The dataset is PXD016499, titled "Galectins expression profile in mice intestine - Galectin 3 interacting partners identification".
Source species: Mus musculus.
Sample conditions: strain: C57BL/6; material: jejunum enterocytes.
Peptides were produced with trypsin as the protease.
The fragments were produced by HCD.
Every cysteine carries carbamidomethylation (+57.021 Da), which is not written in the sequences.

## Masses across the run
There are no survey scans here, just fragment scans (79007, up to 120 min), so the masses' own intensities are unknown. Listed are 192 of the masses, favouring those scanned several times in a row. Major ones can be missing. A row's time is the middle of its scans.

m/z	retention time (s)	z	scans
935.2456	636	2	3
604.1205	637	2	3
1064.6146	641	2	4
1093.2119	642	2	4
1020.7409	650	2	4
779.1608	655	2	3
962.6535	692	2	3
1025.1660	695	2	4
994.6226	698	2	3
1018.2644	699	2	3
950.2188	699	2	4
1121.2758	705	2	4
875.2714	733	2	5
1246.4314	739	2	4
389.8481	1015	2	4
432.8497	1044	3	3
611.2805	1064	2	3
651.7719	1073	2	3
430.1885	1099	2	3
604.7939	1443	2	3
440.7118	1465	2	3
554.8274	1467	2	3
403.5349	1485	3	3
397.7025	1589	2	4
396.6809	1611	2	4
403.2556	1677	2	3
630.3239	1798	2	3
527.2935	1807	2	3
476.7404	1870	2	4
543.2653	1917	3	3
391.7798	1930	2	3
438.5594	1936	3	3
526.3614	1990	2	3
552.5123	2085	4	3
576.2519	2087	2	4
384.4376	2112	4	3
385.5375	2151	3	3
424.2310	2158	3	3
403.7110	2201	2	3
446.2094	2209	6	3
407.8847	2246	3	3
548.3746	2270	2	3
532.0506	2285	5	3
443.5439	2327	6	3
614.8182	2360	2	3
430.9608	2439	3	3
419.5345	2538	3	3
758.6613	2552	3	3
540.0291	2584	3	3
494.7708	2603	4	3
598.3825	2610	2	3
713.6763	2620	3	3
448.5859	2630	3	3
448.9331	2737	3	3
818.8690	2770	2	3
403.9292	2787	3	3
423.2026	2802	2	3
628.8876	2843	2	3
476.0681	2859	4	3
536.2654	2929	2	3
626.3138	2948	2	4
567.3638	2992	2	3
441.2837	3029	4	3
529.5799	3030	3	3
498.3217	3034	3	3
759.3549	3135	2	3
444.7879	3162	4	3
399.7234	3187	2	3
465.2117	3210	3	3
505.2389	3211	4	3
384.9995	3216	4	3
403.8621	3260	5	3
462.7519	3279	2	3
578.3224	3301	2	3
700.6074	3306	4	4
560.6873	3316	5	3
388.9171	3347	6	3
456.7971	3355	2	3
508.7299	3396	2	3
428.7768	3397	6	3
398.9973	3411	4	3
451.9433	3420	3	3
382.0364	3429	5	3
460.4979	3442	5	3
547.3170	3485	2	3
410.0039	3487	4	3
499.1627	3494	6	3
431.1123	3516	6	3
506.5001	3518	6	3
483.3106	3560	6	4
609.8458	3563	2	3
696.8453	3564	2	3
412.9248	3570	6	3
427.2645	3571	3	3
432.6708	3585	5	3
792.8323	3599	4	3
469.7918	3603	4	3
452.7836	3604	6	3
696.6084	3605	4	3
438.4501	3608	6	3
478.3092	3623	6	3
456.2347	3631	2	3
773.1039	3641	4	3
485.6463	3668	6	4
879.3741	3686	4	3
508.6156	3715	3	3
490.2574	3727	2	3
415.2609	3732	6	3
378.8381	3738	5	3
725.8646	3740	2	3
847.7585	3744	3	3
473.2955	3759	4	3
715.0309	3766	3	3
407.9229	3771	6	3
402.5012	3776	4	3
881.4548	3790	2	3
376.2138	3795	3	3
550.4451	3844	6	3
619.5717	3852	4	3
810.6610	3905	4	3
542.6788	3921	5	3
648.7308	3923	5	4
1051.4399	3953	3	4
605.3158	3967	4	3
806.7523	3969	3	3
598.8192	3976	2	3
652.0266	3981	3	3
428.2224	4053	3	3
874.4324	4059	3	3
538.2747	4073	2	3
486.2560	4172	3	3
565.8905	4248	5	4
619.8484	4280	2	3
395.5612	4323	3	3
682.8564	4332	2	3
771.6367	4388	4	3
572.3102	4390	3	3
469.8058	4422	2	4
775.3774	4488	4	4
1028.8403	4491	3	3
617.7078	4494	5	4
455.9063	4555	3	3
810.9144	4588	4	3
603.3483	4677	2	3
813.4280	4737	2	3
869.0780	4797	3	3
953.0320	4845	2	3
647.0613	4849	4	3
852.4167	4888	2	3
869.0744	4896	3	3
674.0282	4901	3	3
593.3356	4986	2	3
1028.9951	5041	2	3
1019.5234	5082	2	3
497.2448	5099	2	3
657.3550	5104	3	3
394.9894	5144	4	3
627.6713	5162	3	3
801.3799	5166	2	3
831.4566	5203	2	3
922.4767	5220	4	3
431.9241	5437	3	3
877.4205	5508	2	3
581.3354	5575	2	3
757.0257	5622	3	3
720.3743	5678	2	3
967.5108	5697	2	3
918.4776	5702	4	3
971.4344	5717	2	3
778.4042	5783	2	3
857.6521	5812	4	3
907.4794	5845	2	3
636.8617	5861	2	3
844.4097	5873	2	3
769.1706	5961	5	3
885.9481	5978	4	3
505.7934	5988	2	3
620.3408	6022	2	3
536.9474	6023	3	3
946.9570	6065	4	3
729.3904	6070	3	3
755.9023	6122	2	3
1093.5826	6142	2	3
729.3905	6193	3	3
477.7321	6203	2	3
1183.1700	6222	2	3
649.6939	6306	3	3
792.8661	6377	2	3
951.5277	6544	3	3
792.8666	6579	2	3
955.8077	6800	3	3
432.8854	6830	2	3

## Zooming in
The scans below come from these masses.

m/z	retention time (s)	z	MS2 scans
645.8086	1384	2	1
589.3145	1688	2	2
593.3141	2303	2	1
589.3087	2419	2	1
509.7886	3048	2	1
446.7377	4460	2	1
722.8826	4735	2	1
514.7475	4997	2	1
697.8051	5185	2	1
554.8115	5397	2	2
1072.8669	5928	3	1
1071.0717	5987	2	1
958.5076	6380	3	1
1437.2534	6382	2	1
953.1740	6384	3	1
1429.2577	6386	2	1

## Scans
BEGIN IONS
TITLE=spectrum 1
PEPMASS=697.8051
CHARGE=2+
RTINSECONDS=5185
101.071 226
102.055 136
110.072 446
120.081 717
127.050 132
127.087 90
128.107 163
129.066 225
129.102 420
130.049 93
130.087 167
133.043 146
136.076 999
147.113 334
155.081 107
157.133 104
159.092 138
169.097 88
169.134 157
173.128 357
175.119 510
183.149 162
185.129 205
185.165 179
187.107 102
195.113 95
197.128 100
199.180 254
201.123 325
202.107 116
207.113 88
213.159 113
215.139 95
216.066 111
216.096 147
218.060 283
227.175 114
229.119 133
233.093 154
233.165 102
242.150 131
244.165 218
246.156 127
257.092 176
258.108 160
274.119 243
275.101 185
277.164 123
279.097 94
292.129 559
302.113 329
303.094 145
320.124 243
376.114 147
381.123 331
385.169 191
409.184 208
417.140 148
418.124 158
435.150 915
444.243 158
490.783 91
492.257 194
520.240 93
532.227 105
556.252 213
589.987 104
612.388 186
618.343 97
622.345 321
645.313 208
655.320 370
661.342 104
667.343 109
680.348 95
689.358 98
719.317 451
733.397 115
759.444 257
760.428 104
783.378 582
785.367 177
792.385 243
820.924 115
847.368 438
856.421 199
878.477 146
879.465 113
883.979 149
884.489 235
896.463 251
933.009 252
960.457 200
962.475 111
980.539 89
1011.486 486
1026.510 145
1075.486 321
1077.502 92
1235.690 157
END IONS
Putative peptide: (ac)-NYDIQYFSM(ox)R - 0.35
Annotated peaks: Q immonium 101.071 | F immonium 120.081 | a1 129.066 | Y immonium 136.076 | y1 175.119 | a2 292.129 | b2-H2O 302.113 | b2-NH3 303.094 | b2 320.124 | y3 409.184 | b3-H2O 417.140 | b3-NH3 418.124 | b3 435.150 | y4-CH4SO 492.257 | int(YDIQ) 520.240 | y4 556.252 | y5-CH4SO 655.320 | y5 719.317 | y6-CH4SO 783.378 | y6 847.368 | y7-CH4SO 896.463 | y7 960.457 | y8-CH4SO 1011.486 | y8 1075.486

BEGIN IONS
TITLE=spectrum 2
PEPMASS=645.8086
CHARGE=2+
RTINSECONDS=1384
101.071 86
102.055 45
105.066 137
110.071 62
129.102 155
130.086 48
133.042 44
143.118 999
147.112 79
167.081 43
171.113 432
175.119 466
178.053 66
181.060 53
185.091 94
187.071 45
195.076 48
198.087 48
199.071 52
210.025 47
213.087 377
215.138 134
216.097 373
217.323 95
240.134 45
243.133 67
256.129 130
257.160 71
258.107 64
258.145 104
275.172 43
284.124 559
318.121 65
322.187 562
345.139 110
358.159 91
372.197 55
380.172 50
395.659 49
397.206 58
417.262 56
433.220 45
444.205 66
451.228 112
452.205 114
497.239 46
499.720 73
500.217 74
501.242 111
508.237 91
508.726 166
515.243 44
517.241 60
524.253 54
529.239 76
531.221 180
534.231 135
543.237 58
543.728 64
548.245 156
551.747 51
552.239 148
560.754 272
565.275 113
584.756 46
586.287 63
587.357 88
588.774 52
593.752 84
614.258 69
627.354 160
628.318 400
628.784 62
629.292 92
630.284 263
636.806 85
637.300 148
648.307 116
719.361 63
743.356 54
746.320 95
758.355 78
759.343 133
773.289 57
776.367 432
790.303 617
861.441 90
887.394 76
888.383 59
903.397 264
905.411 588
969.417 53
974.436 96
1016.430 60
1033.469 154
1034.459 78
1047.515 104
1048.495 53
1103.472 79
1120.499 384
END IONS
Putative peptide: (ac)-KSGEEDWKNR - 0.80; K(ac)SGEEDWKNR - 0.05
Annotated peaks under the best match: E immonium 102.055 | a1 143.118 | b1 171.113 | y1 175.119 | b2-H2O 240.134 | b2 258.145 | b4 444.205 | y8-H2O(2+) 508.237 | y8-NH3(2+) 508.726 | y8(2+) 517.241 | y9-H2O(2+) 551.747 | y9-NH3(2+) 552.239 | y9(2+) 560.754 | prec-H2O(2+) 636.806 | prec-NH3(2+) 637.300 | y8 1033.469 | y9-NH3 1103.472 | y9 1120.499

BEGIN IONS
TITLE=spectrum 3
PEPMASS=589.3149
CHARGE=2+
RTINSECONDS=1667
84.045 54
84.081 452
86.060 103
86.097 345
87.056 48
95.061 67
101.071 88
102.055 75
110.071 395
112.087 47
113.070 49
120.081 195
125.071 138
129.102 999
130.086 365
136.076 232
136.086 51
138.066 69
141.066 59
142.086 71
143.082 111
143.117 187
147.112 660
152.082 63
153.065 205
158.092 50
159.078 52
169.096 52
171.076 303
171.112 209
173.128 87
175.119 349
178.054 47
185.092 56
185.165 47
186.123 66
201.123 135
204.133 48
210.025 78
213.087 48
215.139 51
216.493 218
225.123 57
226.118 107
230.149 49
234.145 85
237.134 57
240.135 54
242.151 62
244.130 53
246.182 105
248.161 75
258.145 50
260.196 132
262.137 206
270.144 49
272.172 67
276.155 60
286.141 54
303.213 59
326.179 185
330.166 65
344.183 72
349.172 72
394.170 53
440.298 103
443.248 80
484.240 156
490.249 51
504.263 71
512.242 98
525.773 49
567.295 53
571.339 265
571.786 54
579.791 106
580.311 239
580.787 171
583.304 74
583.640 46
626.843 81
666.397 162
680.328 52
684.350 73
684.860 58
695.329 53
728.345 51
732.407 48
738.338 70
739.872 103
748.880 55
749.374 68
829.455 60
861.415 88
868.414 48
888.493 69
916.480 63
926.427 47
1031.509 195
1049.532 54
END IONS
Putative peptide: AVLRPEYSDK - 0.99
Annotated peaks: E-H2O immonium 84.045 | K-NH3 immonium 84.081 | L/I immonium 86.097 | E immonium 102.055 | R-NH3 immonium 112.087 | y1-H2O 129.102 | y1-NH3 130.086 | Y immonium 136.076 | a2 143.117 | y1 147.112 | b2 171.112 | y2-H2O 244.130 | y2 262.137 | y3 349.172 | b4 440.298 | y8(2+) 504.263 | y4 512.242 | prec-H2O(2+) 580.311 | b6 666.397 | y6 738.338 | b7 829.455 | a8 888.493 | b8 916.480 | b9 1031.509

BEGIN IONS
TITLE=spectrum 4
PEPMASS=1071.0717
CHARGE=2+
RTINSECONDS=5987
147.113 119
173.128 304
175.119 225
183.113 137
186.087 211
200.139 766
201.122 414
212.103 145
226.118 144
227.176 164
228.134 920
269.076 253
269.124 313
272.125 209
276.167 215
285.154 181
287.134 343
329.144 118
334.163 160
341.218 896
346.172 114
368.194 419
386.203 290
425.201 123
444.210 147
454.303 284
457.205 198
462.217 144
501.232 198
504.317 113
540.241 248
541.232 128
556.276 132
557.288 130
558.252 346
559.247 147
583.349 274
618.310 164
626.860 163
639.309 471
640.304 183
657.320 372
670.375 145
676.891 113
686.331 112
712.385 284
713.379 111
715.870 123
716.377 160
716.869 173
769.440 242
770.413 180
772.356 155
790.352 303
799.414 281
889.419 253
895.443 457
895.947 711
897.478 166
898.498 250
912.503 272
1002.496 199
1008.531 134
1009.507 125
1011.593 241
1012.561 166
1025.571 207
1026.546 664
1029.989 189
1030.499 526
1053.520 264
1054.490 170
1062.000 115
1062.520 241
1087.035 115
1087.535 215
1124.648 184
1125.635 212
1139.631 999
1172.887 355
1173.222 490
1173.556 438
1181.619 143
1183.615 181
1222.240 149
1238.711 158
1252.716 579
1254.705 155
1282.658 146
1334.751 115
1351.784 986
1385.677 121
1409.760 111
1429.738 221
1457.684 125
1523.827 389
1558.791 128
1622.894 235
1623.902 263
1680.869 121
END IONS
Putative peptide: NIILEEGKEILVGDVGQTVD - 0.99
Annotated peaks: a2 200.139 | b2 228.134 | int(GQT-H2O) 269.124 | int(VGD) 272.125 | int(VGQ) 285.154 | int(GQT) 287.134 | int(GDVG) 329.144 | y3 334.163 | b3 341.218 | int(VGQT) 386.203 | y4-H2O 444.210 | b4 454.303 | y4 462.217 | y5-H2O 501.232 | b5 583.349 | y6 618.310 | b11(2+) 626.860 | b6 712.385 | y8-H2O 772.356 | y8 790.352 | y9 889.419 | y10 1002.496 | b9-H2O 1008.531 | b9-NH3 1009.507 | b9 1026.546 | b10 1139.631 | b11 1252.716 | b12-NH3 1334.751 | b12 1351.784 | y14 1429.738 | b14 1523.827 | y15 1558.791 | b15 1622.894 | b15 isotope 1623.902

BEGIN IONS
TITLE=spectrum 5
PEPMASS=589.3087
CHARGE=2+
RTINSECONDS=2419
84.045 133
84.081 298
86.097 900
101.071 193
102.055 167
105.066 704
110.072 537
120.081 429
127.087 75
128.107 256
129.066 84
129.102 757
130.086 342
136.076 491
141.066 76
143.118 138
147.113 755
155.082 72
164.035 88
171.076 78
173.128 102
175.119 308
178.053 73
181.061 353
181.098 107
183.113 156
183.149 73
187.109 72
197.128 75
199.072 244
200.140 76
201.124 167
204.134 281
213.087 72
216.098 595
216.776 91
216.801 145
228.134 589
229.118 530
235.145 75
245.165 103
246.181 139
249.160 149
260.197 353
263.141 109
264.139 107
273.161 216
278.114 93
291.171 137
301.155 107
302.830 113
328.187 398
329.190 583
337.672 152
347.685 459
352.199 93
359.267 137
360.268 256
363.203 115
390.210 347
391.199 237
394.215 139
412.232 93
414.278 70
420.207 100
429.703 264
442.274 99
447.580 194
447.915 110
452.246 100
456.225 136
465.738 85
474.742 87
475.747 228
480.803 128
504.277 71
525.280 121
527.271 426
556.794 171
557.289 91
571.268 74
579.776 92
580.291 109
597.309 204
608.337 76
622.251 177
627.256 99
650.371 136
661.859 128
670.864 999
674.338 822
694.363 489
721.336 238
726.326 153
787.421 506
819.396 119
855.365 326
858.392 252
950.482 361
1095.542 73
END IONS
Putative peptide: GAVYIFHGASR - 0.99
Annotated peaks: L/I immonium 86.097 | a2 101.071 | H immonium 110.072 | F immonium 120.081 | b2 129.066 | Y immonium 136.076 | y1 175.119 | a3 200.140 | int(GAS) 216.098 | b3 228.134 | y5(2+) 264.139 | y6(2+) 337.672 | a4 363.203 | y4 390.210 | b4 391.199 | y7(2+) 394.215 | y8(2+) 475.747 | b5 504.277 | y9(2+) 525.280 | y5 527.271 | y6 674.338 | y7 787.421 | y8 950.482

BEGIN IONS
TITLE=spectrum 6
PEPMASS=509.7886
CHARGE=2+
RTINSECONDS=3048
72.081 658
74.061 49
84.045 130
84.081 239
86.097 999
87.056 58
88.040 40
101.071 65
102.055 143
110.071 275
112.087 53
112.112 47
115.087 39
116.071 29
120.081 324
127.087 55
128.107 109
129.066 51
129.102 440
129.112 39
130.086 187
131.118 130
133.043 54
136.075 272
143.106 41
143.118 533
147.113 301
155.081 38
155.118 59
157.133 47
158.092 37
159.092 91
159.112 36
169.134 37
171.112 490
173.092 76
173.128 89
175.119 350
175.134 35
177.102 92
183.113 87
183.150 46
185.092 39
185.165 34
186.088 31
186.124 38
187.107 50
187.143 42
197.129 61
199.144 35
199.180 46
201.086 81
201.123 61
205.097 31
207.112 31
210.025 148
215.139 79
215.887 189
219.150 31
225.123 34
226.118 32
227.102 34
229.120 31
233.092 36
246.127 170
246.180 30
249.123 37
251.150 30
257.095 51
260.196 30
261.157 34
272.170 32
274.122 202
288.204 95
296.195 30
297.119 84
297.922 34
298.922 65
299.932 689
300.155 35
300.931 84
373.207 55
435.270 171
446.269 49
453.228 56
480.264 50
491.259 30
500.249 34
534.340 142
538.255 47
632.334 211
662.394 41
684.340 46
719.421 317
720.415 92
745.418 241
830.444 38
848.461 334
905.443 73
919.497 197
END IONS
Putative peptide: VAEGQVFLR - 0.99
Annotated peaks: V immonium 72.081 | E-H2O immonium 84.045 | L/I immonium 86.097 | Q immonium 101.071 | E immonium 102.055 | R-NH3 immonium 112.087 | F immonium 120.081 | R immonium 129.112 | a2 143.118 | y1-NH3 158.092 | b2 171.112 | y1 175.119 | y2 288.204 | b3 300.155 | y3 435.270 | y4 534.340 | y5 662.394 | y6 719.421 | y7-H2O 830.444 | y7 848.461 | y8 919.497

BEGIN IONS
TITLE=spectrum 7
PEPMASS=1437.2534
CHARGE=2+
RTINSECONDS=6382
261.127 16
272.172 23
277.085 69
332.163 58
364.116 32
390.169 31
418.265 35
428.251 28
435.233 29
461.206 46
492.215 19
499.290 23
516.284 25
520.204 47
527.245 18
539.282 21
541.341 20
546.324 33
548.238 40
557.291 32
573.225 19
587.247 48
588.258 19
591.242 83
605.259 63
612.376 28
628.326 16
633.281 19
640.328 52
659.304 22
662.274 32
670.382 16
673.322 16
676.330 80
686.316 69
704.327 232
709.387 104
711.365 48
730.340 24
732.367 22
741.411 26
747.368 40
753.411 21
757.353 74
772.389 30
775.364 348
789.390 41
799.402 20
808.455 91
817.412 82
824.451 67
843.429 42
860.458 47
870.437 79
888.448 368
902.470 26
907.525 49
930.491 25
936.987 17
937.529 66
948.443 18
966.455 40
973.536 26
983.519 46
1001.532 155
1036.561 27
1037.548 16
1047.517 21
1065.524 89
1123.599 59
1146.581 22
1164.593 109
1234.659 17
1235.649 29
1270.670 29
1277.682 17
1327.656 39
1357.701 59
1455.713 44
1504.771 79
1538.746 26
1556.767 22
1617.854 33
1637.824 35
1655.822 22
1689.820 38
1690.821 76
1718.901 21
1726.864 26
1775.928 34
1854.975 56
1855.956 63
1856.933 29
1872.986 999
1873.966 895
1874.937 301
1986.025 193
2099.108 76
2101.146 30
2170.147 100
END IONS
Putative peptide: AIM(ox)ESGVALLPGTIFSFSEVVYQTVAK - 0.99
Annotated peaks: int(IM(ox)) 261.127 | int(M(ox)E) 277.085 | b3 332.163 | int(M(ox)ES) 364.116 | int(IM(ox)E) 390.169 | y4 418.265 | b4 461.206 | int(PGTIF) 516.284 | y5 546.324 | b5 548.238 | b6-H2O 587.247 | b6 605.259 | b7-CH4SO 640.328 | a7 676.330 | b7-H2O 686.316 | b7 704.327 | y6 709.387 | b8-CH4SO 711.365 | a8 747.368 | b8-H2O 757.353 | b8 775.364 | y7 808.455 | b9-CH4SO 824.451 | a9 860.458 | b9-H2O 870.437 | b9 888.448 | y8 907.525 | y17(2+) 936.987 | b10-CH4SO 937.529 | a10 973.536 | b10-H2O 983.519 | b10 1001.532 | y9 1036.561 | y10 1123.599 | y11 1270.670 | y12 1357.701 | y13 1504.771 | y14 1617.854 | y15 1718.901 | y16 1775.928 | y17-H2O 1854.975 | y17-NH3 1855.956 | y17 1872.986

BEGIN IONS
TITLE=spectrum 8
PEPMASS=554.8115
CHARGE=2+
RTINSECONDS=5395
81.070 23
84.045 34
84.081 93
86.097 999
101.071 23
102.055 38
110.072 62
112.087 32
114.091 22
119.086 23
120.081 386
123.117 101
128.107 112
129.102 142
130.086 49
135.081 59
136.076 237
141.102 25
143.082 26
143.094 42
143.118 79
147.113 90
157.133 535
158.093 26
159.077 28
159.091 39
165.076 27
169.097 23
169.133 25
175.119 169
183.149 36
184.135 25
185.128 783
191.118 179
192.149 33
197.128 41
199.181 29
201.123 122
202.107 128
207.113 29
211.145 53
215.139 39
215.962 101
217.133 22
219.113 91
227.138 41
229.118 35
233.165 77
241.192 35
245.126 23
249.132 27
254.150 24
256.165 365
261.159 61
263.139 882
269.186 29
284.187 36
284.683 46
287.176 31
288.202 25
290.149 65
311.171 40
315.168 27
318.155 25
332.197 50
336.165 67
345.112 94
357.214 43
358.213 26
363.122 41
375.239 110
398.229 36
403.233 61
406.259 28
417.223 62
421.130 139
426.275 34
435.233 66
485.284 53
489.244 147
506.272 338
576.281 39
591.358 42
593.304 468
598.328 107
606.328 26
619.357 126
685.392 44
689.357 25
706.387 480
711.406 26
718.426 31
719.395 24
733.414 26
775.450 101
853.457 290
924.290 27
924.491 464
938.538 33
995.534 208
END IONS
Putative peptide: IAAFISW(diox)LR - 0.90
Annotated peaks: L/I immonium 86.097 | R-NH3 immonium 112.087 | F immonium 120.081 | int(AA) 143.082 | a2 157.133 | y1-NH3 158.093 | W immonium 159.091 | y1 175.119 | b2 185.128 | int(AF-CO) 191.118 | int(IS) 201.123 | int(AF) 219.113 | int(FI-CO) 233.165 | b3 256.165 | int(FI) 261.159 | y2 288.202 | int(AAF) 290.149 | int(AFI) 332.197 | a4 375.239 | b4 403.233 | y3-NH3 489.244 | y3 506.272 | y4-NH3 576.281 | y4 593.304 | y5-NH3 689.357 | y5 706.387 | y6 853.457 | y7 924.491 | y8 995.534

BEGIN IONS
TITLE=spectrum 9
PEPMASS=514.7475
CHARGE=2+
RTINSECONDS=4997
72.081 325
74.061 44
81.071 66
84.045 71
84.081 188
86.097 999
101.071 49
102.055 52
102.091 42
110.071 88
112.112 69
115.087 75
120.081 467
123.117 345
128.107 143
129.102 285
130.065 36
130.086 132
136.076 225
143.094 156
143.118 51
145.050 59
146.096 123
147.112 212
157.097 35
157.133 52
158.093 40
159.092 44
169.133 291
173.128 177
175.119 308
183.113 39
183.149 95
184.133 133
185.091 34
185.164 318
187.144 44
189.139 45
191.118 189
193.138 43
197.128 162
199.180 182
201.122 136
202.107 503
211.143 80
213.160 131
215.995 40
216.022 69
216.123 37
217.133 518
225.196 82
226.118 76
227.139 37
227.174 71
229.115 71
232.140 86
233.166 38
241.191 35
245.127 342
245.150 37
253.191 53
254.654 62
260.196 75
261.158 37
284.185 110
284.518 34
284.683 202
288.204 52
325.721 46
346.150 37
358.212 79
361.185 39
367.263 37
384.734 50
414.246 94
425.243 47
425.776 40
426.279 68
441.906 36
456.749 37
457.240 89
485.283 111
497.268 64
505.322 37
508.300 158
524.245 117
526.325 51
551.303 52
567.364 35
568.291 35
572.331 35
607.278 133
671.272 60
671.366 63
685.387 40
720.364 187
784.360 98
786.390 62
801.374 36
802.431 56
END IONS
Putative peptide: (+26)-FALM(ox)YEGR - 0.70
Annotated peaks: E-H2O immonium 84.045 | L/I immonium 86.097 | E immonium 102.055 | F immonium 120.081 | Y immonium 136.076 | a1 146.096 | y1-NH3 158.093 | y1 175.119 | a2 217.133 | y2 232.140 | b2 245.127 | b3 358.212 | y3 361.185 | y4 524.245 | y5-CH4SO 607.278 | y5 671.272 | y6-CH4SO 720.364 | y6 784.360

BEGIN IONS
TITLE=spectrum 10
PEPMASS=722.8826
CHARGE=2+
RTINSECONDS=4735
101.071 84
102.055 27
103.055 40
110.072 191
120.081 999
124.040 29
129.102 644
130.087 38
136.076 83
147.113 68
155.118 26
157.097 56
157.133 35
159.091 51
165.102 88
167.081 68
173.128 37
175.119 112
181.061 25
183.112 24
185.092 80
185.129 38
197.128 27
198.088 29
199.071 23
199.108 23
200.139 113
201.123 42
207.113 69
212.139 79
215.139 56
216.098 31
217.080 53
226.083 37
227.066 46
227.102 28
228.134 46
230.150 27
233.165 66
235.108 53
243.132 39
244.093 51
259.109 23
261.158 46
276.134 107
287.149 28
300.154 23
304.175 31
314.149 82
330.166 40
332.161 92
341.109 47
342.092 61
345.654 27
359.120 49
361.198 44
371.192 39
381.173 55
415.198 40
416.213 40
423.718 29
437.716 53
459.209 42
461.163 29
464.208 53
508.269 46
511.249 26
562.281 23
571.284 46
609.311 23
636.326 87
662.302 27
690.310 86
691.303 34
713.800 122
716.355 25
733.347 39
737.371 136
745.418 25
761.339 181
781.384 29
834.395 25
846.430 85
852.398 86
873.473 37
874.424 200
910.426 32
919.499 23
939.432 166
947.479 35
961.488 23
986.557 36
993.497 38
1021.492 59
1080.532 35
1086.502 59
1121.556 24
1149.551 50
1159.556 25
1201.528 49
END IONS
Putative peptide: TDLEIQIEELNK - 0.90
Annotated peaks: Q immonium 101.071 | E immonium 102.055 | y1-H2O 129.102 | y1-NH3 130.087 | y1 147.113 | b2-H2O 199.071 | b2 217.080 | y2 261.158 | b3 330.166 | b4 459.209 | y6 745.418 | y7 873.473 | y8 986.557
Further peaks fit a co-eluting peptide: QDDFSDTGAFWR, charge 2, m/z 722.81; its peaks: y1 175.119 | b2 244.093 | b3 359.120 | y2 361.198 | y3 508.269 | y5 636.326 | y6 737.371 | y7 852.398 | y8 939.432 | y9 1086.502 | y10 1201.528

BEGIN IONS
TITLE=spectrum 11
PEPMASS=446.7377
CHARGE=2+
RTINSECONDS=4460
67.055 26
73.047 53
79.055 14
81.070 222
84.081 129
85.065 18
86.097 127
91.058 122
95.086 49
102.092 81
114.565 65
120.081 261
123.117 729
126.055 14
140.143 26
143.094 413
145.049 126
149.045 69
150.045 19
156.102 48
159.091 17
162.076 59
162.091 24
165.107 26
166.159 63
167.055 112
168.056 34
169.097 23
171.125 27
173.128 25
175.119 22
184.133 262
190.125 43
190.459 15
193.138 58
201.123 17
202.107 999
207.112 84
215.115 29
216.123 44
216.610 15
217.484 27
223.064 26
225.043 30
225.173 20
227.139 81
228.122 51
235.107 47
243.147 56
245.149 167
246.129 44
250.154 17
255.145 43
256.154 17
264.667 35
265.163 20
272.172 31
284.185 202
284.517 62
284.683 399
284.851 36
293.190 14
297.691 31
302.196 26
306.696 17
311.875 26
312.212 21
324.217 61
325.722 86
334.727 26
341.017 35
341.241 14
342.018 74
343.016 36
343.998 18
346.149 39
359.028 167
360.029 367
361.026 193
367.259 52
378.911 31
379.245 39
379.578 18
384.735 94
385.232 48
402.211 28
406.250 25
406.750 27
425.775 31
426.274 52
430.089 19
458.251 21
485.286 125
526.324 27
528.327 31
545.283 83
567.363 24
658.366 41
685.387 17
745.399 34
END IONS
Putative peptide: FSISWPR - 0.90
Annotated peaks: L/I immonium 86.097 | F immonium 120.081 | W immonium 159.091 | y1 175.119 | a2 207.112 | b2 235.107 | y2-NH3 255.145 | y2 272.172 | y3 458.251 | y4 545.283 | y5 658.366 | y6 745.399

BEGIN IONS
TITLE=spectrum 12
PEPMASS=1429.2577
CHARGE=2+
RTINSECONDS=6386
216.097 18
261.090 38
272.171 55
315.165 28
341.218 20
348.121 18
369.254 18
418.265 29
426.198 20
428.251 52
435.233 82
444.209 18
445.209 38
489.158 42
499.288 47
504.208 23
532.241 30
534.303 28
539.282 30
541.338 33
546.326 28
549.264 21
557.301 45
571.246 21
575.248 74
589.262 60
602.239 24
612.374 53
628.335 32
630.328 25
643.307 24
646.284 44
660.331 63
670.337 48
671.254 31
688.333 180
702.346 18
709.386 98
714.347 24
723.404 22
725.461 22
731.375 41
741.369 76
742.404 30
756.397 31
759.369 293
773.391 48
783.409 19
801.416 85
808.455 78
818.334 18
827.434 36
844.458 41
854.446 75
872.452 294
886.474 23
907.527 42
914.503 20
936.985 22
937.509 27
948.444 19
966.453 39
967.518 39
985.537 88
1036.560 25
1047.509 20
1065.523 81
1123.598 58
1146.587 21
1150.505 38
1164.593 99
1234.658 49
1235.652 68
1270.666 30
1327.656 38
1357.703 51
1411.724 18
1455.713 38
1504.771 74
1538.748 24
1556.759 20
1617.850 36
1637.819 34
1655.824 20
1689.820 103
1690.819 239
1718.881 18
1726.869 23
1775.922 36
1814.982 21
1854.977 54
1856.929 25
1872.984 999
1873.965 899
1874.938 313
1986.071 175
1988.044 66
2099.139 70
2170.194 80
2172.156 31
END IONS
Against scan 7, this peptide measures about 15.99 Da lighter. The peaks in common include scan 7's y11, y12, y13, y14, y15, y16, y17 and y17(2+). Moved by the same mass: that scan's b4 to 445.209, b5 to 532.241, b6 to 589.262, b7 to 688.333, b8 to 759.369.
Putative peptide: AIMESGVALLPGTIFSFSEVVYQTVAK - 0.99
Annotated peaks: int(ME) 261.090 | int(SGVA) 315.165 | int(GVAL) 341.218 | int(MES) 348.121 | y4 418.265 | b4 445.209 | b5 532.241 | y5 546.326 | b6-H2O 571.246 | b6 589.262 | b7 688.333 | y6 709.386 | a8 731.375 | b8-H2O 741.369 | b8 759.369 | y7 808.455 | a9 844.458 | b9-H2O 854.446 | b9 872.452 | y8 907.527 | y17(2+) 936.985 | b10-H2O 967.518 | b10 985.537 | y9 1036.560 | y10 1123.598 | y11 1270.666 | y12 1357.703 | y13 1504.771 | y14 1617.850 | y15 1718.881 | y16 1775.922 | y17-H2O 1854.977 | y17 1872.984 | y18 1986.071 | y19 2099.139 | y20 2170.194

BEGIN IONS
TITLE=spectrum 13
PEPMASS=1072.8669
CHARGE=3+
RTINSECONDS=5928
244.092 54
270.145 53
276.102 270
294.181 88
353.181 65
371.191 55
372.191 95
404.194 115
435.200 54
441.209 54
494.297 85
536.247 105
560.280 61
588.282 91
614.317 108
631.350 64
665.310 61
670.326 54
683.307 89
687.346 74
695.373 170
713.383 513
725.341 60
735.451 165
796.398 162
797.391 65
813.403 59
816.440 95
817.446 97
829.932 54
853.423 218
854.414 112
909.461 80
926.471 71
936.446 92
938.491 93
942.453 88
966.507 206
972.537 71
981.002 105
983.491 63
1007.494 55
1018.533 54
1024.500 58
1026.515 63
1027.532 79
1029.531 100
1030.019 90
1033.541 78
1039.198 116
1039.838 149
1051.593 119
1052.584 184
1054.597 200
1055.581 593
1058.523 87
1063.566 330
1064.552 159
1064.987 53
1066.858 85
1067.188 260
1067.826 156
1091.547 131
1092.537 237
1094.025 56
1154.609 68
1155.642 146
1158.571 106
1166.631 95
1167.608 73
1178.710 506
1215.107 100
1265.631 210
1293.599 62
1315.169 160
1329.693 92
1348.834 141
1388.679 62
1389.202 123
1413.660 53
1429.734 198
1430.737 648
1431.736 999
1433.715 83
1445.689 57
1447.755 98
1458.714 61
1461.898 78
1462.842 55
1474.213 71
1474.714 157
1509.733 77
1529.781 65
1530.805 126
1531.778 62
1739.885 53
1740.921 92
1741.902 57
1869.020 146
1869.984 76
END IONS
Putative peptide: TPAGNFVTLEEGKGDLEEYGHDLLHTVFK - 0.99
Annotated peaks: b3 270.145 | y2 294.181 | b5 441.209 | y4 494.297 | a6 560.280 | b6 588.282 | y5 631.350 | b7-NH3 670.326 | b7 687.346 | y8 972.537 | y18(2+) 1029.531 | prec-H2O(3+) 1066.858 | prec-NH3(3+) 1067.188 | y19(2+) 1094.025 | y20(2+) 1158.571 | y10 1166.631 | y21(2+) 1215.107 | y22(2+) 1265.631 | b24(2+) 1293.599 | y23(2+) 1315.169 | y11 1329.693 | y24(2+) 1388.679 | y25(2+) 1445.689 | y12 1458.714 | y26(2+) 1474.213 | y26(2+) isotope 1474.714 | y27(2+) 1509.733

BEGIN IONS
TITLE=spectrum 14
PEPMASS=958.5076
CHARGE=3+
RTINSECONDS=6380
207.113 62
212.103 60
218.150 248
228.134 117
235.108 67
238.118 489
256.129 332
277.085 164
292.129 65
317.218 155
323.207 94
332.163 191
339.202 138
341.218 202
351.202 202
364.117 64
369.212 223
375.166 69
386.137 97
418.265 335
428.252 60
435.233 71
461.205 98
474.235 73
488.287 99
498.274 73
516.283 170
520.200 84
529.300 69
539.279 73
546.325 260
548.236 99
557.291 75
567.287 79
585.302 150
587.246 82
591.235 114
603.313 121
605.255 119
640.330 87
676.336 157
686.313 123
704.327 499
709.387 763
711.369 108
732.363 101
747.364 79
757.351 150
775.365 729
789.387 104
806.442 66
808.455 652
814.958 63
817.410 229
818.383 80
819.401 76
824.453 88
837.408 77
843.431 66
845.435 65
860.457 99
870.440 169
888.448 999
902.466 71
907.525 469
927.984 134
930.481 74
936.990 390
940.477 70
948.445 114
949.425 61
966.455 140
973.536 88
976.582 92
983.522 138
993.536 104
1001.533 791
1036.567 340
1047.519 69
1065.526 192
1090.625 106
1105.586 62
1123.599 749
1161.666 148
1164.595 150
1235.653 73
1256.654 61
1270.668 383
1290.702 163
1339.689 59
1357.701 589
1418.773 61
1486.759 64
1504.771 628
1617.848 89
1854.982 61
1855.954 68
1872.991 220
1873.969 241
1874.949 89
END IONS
The same neutral mass as scan 7, in a different charge state and at about the same time. Recurring here: scan 7's y8, y9, y10, y11, y12, y13, y14 and y17(2+).
Putative peptide: AIM(ox)ESGVALLPGTIFSFSEVVYQTVAK - 0.99
Annotated peaks: int(FS-CO) 207.113 | y2 218.150 | int(GVA) 228.134 | int(FS) 235.108 | int(PGT-H2O) 238.118 | int(PGT) 256.129 | int(M(ox)E) 277.085 | int(YQ) 292.129 | y3 317.218 | b3 332.163 | int(GVAL) 341.218 | int(M(ox)ES) 364.117 | int(LPGT) 369.212 | y4 418.265 | b4 461.205 | int(PGTIF) 516.283 | y5-NH3 529.300 | y5 546.325 | b5 548.236 | b6-H2O 587.246 | int(PGTIFS) 603.313 | b6 605.255 | b7-CH4SO 640.330 | a7 676.336 | b7-H2O 686.313 | b7 704.327 | y6 709.387 | b8-CH4SO 711.369 | b8-H2O 757.351 | b8 775.365 | y7 808.455 | b9-CH4SO 824.453 | a9 860.457 | b9-H2O 870.440 | b9 888.448 | y8 907.525 | y17-H2O(2+) 927.984 | y17(2+) 936.990 | a10 973.536 | b10-H2O 983.522 | y18(2+) 993.536 | b10 1001.533 | y9 1036.567 | y10-H2O 1105.586 | y10 1123.599 | b13 1256.654 | y11 1270.668 | y12-H2O 1339.689 | y12 1357.701 | y13-H2O 1486.759 | y13 1504.771 | y14 1617.848 | y17-NH3 1855.954

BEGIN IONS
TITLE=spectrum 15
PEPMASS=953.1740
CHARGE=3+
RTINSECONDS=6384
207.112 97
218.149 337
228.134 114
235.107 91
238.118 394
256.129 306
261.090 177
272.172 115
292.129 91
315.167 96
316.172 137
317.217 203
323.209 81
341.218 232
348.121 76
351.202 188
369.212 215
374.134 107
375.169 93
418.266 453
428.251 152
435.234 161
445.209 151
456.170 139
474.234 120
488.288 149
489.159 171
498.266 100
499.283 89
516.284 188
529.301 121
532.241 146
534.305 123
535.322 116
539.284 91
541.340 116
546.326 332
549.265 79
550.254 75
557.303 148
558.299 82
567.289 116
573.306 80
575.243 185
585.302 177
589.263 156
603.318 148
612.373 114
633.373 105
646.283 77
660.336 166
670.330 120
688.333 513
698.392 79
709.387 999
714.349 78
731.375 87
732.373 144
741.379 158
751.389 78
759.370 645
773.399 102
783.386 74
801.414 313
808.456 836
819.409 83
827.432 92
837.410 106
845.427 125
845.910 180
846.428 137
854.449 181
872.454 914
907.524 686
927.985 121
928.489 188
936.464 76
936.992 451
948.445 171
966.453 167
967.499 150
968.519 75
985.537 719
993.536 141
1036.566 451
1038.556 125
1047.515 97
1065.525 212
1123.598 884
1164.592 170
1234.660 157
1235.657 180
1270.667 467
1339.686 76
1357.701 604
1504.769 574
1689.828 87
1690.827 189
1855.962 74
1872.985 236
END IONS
Same neutral mass as scan 12, in a different charge state and at about the same time. Shared peaks include that scan's y8, y9, y10, y11, y12, y13, y17 and y17(2+).
Putative peptide: AIMESGVALLPGTIFSFSEVVYQTVAK - 0.99
Annotated peaks: int(FS-CO) 207.112 | y2 218.149 | int(GVA) 228.134 | int(FS) 235.107 | int(PGT-H2O) 238.118 | int(PGT) 256.129 | int(ME) 261.090 | int(YQ) 292.129 | int(SGVA) 315.167 | b3 316.172 | y3 317.217 | int(GVAL) 341.218 | int(MES) 348.121 | int(LPGT) 369.212 | y4 418.266 | b4 445.209 | int(PGTIF) 516.284 | y5-NH3 529.301 | b5 532.241 | y5 546.326 | b6 589.263 | a7 660.336 | b7 688.333 | y6 709.387 | a8 731.375 | b8 759.370 | y7 808.456 | b9-H2O 854.449 | b9 872.454 | y8 907.524 | y17-H2O(2+) 927.985 | y17-H2O(2+) isotope 928.489 | y17(2+) 936.992 | b10 985.537 | y18(2+) 993.536 | y9 1036.566 | y10 1123.598 | y11 1270.667 | y12-H2O 1339.686 | y12 1357.701 | y13 1504.769 | y17 1872.985

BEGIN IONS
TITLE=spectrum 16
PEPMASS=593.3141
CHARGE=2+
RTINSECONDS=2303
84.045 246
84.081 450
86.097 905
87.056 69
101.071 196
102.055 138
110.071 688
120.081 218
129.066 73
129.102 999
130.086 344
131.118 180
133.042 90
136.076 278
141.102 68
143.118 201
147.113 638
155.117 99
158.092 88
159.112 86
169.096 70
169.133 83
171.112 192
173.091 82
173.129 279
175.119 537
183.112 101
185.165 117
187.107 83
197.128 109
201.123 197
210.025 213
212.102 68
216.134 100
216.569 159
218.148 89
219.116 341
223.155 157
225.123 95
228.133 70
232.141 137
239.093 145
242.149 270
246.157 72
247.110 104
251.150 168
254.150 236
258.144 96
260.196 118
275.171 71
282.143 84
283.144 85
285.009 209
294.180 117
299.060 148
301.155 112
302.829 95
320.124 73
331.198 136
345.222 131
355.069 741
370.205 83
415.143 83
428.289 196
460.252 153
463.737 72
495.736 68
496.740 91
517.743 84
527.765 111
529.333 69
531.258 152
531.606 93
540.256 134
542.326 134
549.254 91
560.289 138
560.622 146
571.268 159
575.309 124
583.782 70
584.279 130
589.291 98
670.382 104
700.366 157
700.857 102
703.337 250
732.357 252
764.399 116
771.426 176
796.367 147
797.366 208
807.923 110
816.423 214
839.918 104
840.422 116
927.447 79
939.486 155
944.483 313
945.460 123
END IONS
Putative peptide: IQQLNEEVGR - 0.99
Annotated peaks: E-H2O immonium 84.045 | L/I immonium 86.097 | N immonium 87.056 | Q immonium 101.071 | E immonium 102.055 | y1-NH3 158.092 | y1 175.119 | b2-NH3 225.123 | y2 232.141 | b2 242.149 | b3 370.205 | y4 460.252 | y8-H2O(2+) 463.737 | y9-H2O(2+) 527.765 | y5 589.291 | y6 703.337 | y7 816.423 | y8-NH3 927.447 | y8 944.483

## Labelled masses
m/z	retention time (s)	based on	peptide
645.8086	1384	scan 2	(ac)-KSGEEDWKNR (site uncertain)
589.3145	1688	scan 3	AVLRPEYSDK
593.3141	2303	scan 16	IQQLNEEVGR
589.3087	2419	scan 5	GAVYIFHGASR
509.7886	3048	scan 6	VAEGQVFLR
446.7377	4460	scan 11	FSISWPR
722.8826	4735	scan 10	TDLEIQIEELNK
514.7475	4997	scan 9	(+26)-FALM(ox)YEGR (uncertain)
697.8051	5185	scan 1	(ac)-NYDIQYFSM(ox)R (only a guess)
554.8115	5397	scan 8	IAAFISW(diox)LR
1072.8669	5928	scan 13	TPAGNFVTLEEGKGDLEEYGHDLLHTVFK
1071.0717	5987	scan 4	NIILEEGKEILVGDVGQTVD
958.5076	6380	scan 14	AIM(ox)ESGVALLPGTIFSFSEVVYQTVAK
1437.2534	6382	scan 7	AIM(ox)ESGVALLPGTIFSFSEVVYQTVAK
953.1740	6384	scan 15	AIMESGVALLPGTIFSFSEVVYQTVAK
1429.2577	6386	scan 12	AIMESGVALLPGTIFSFSEVVYQTVAK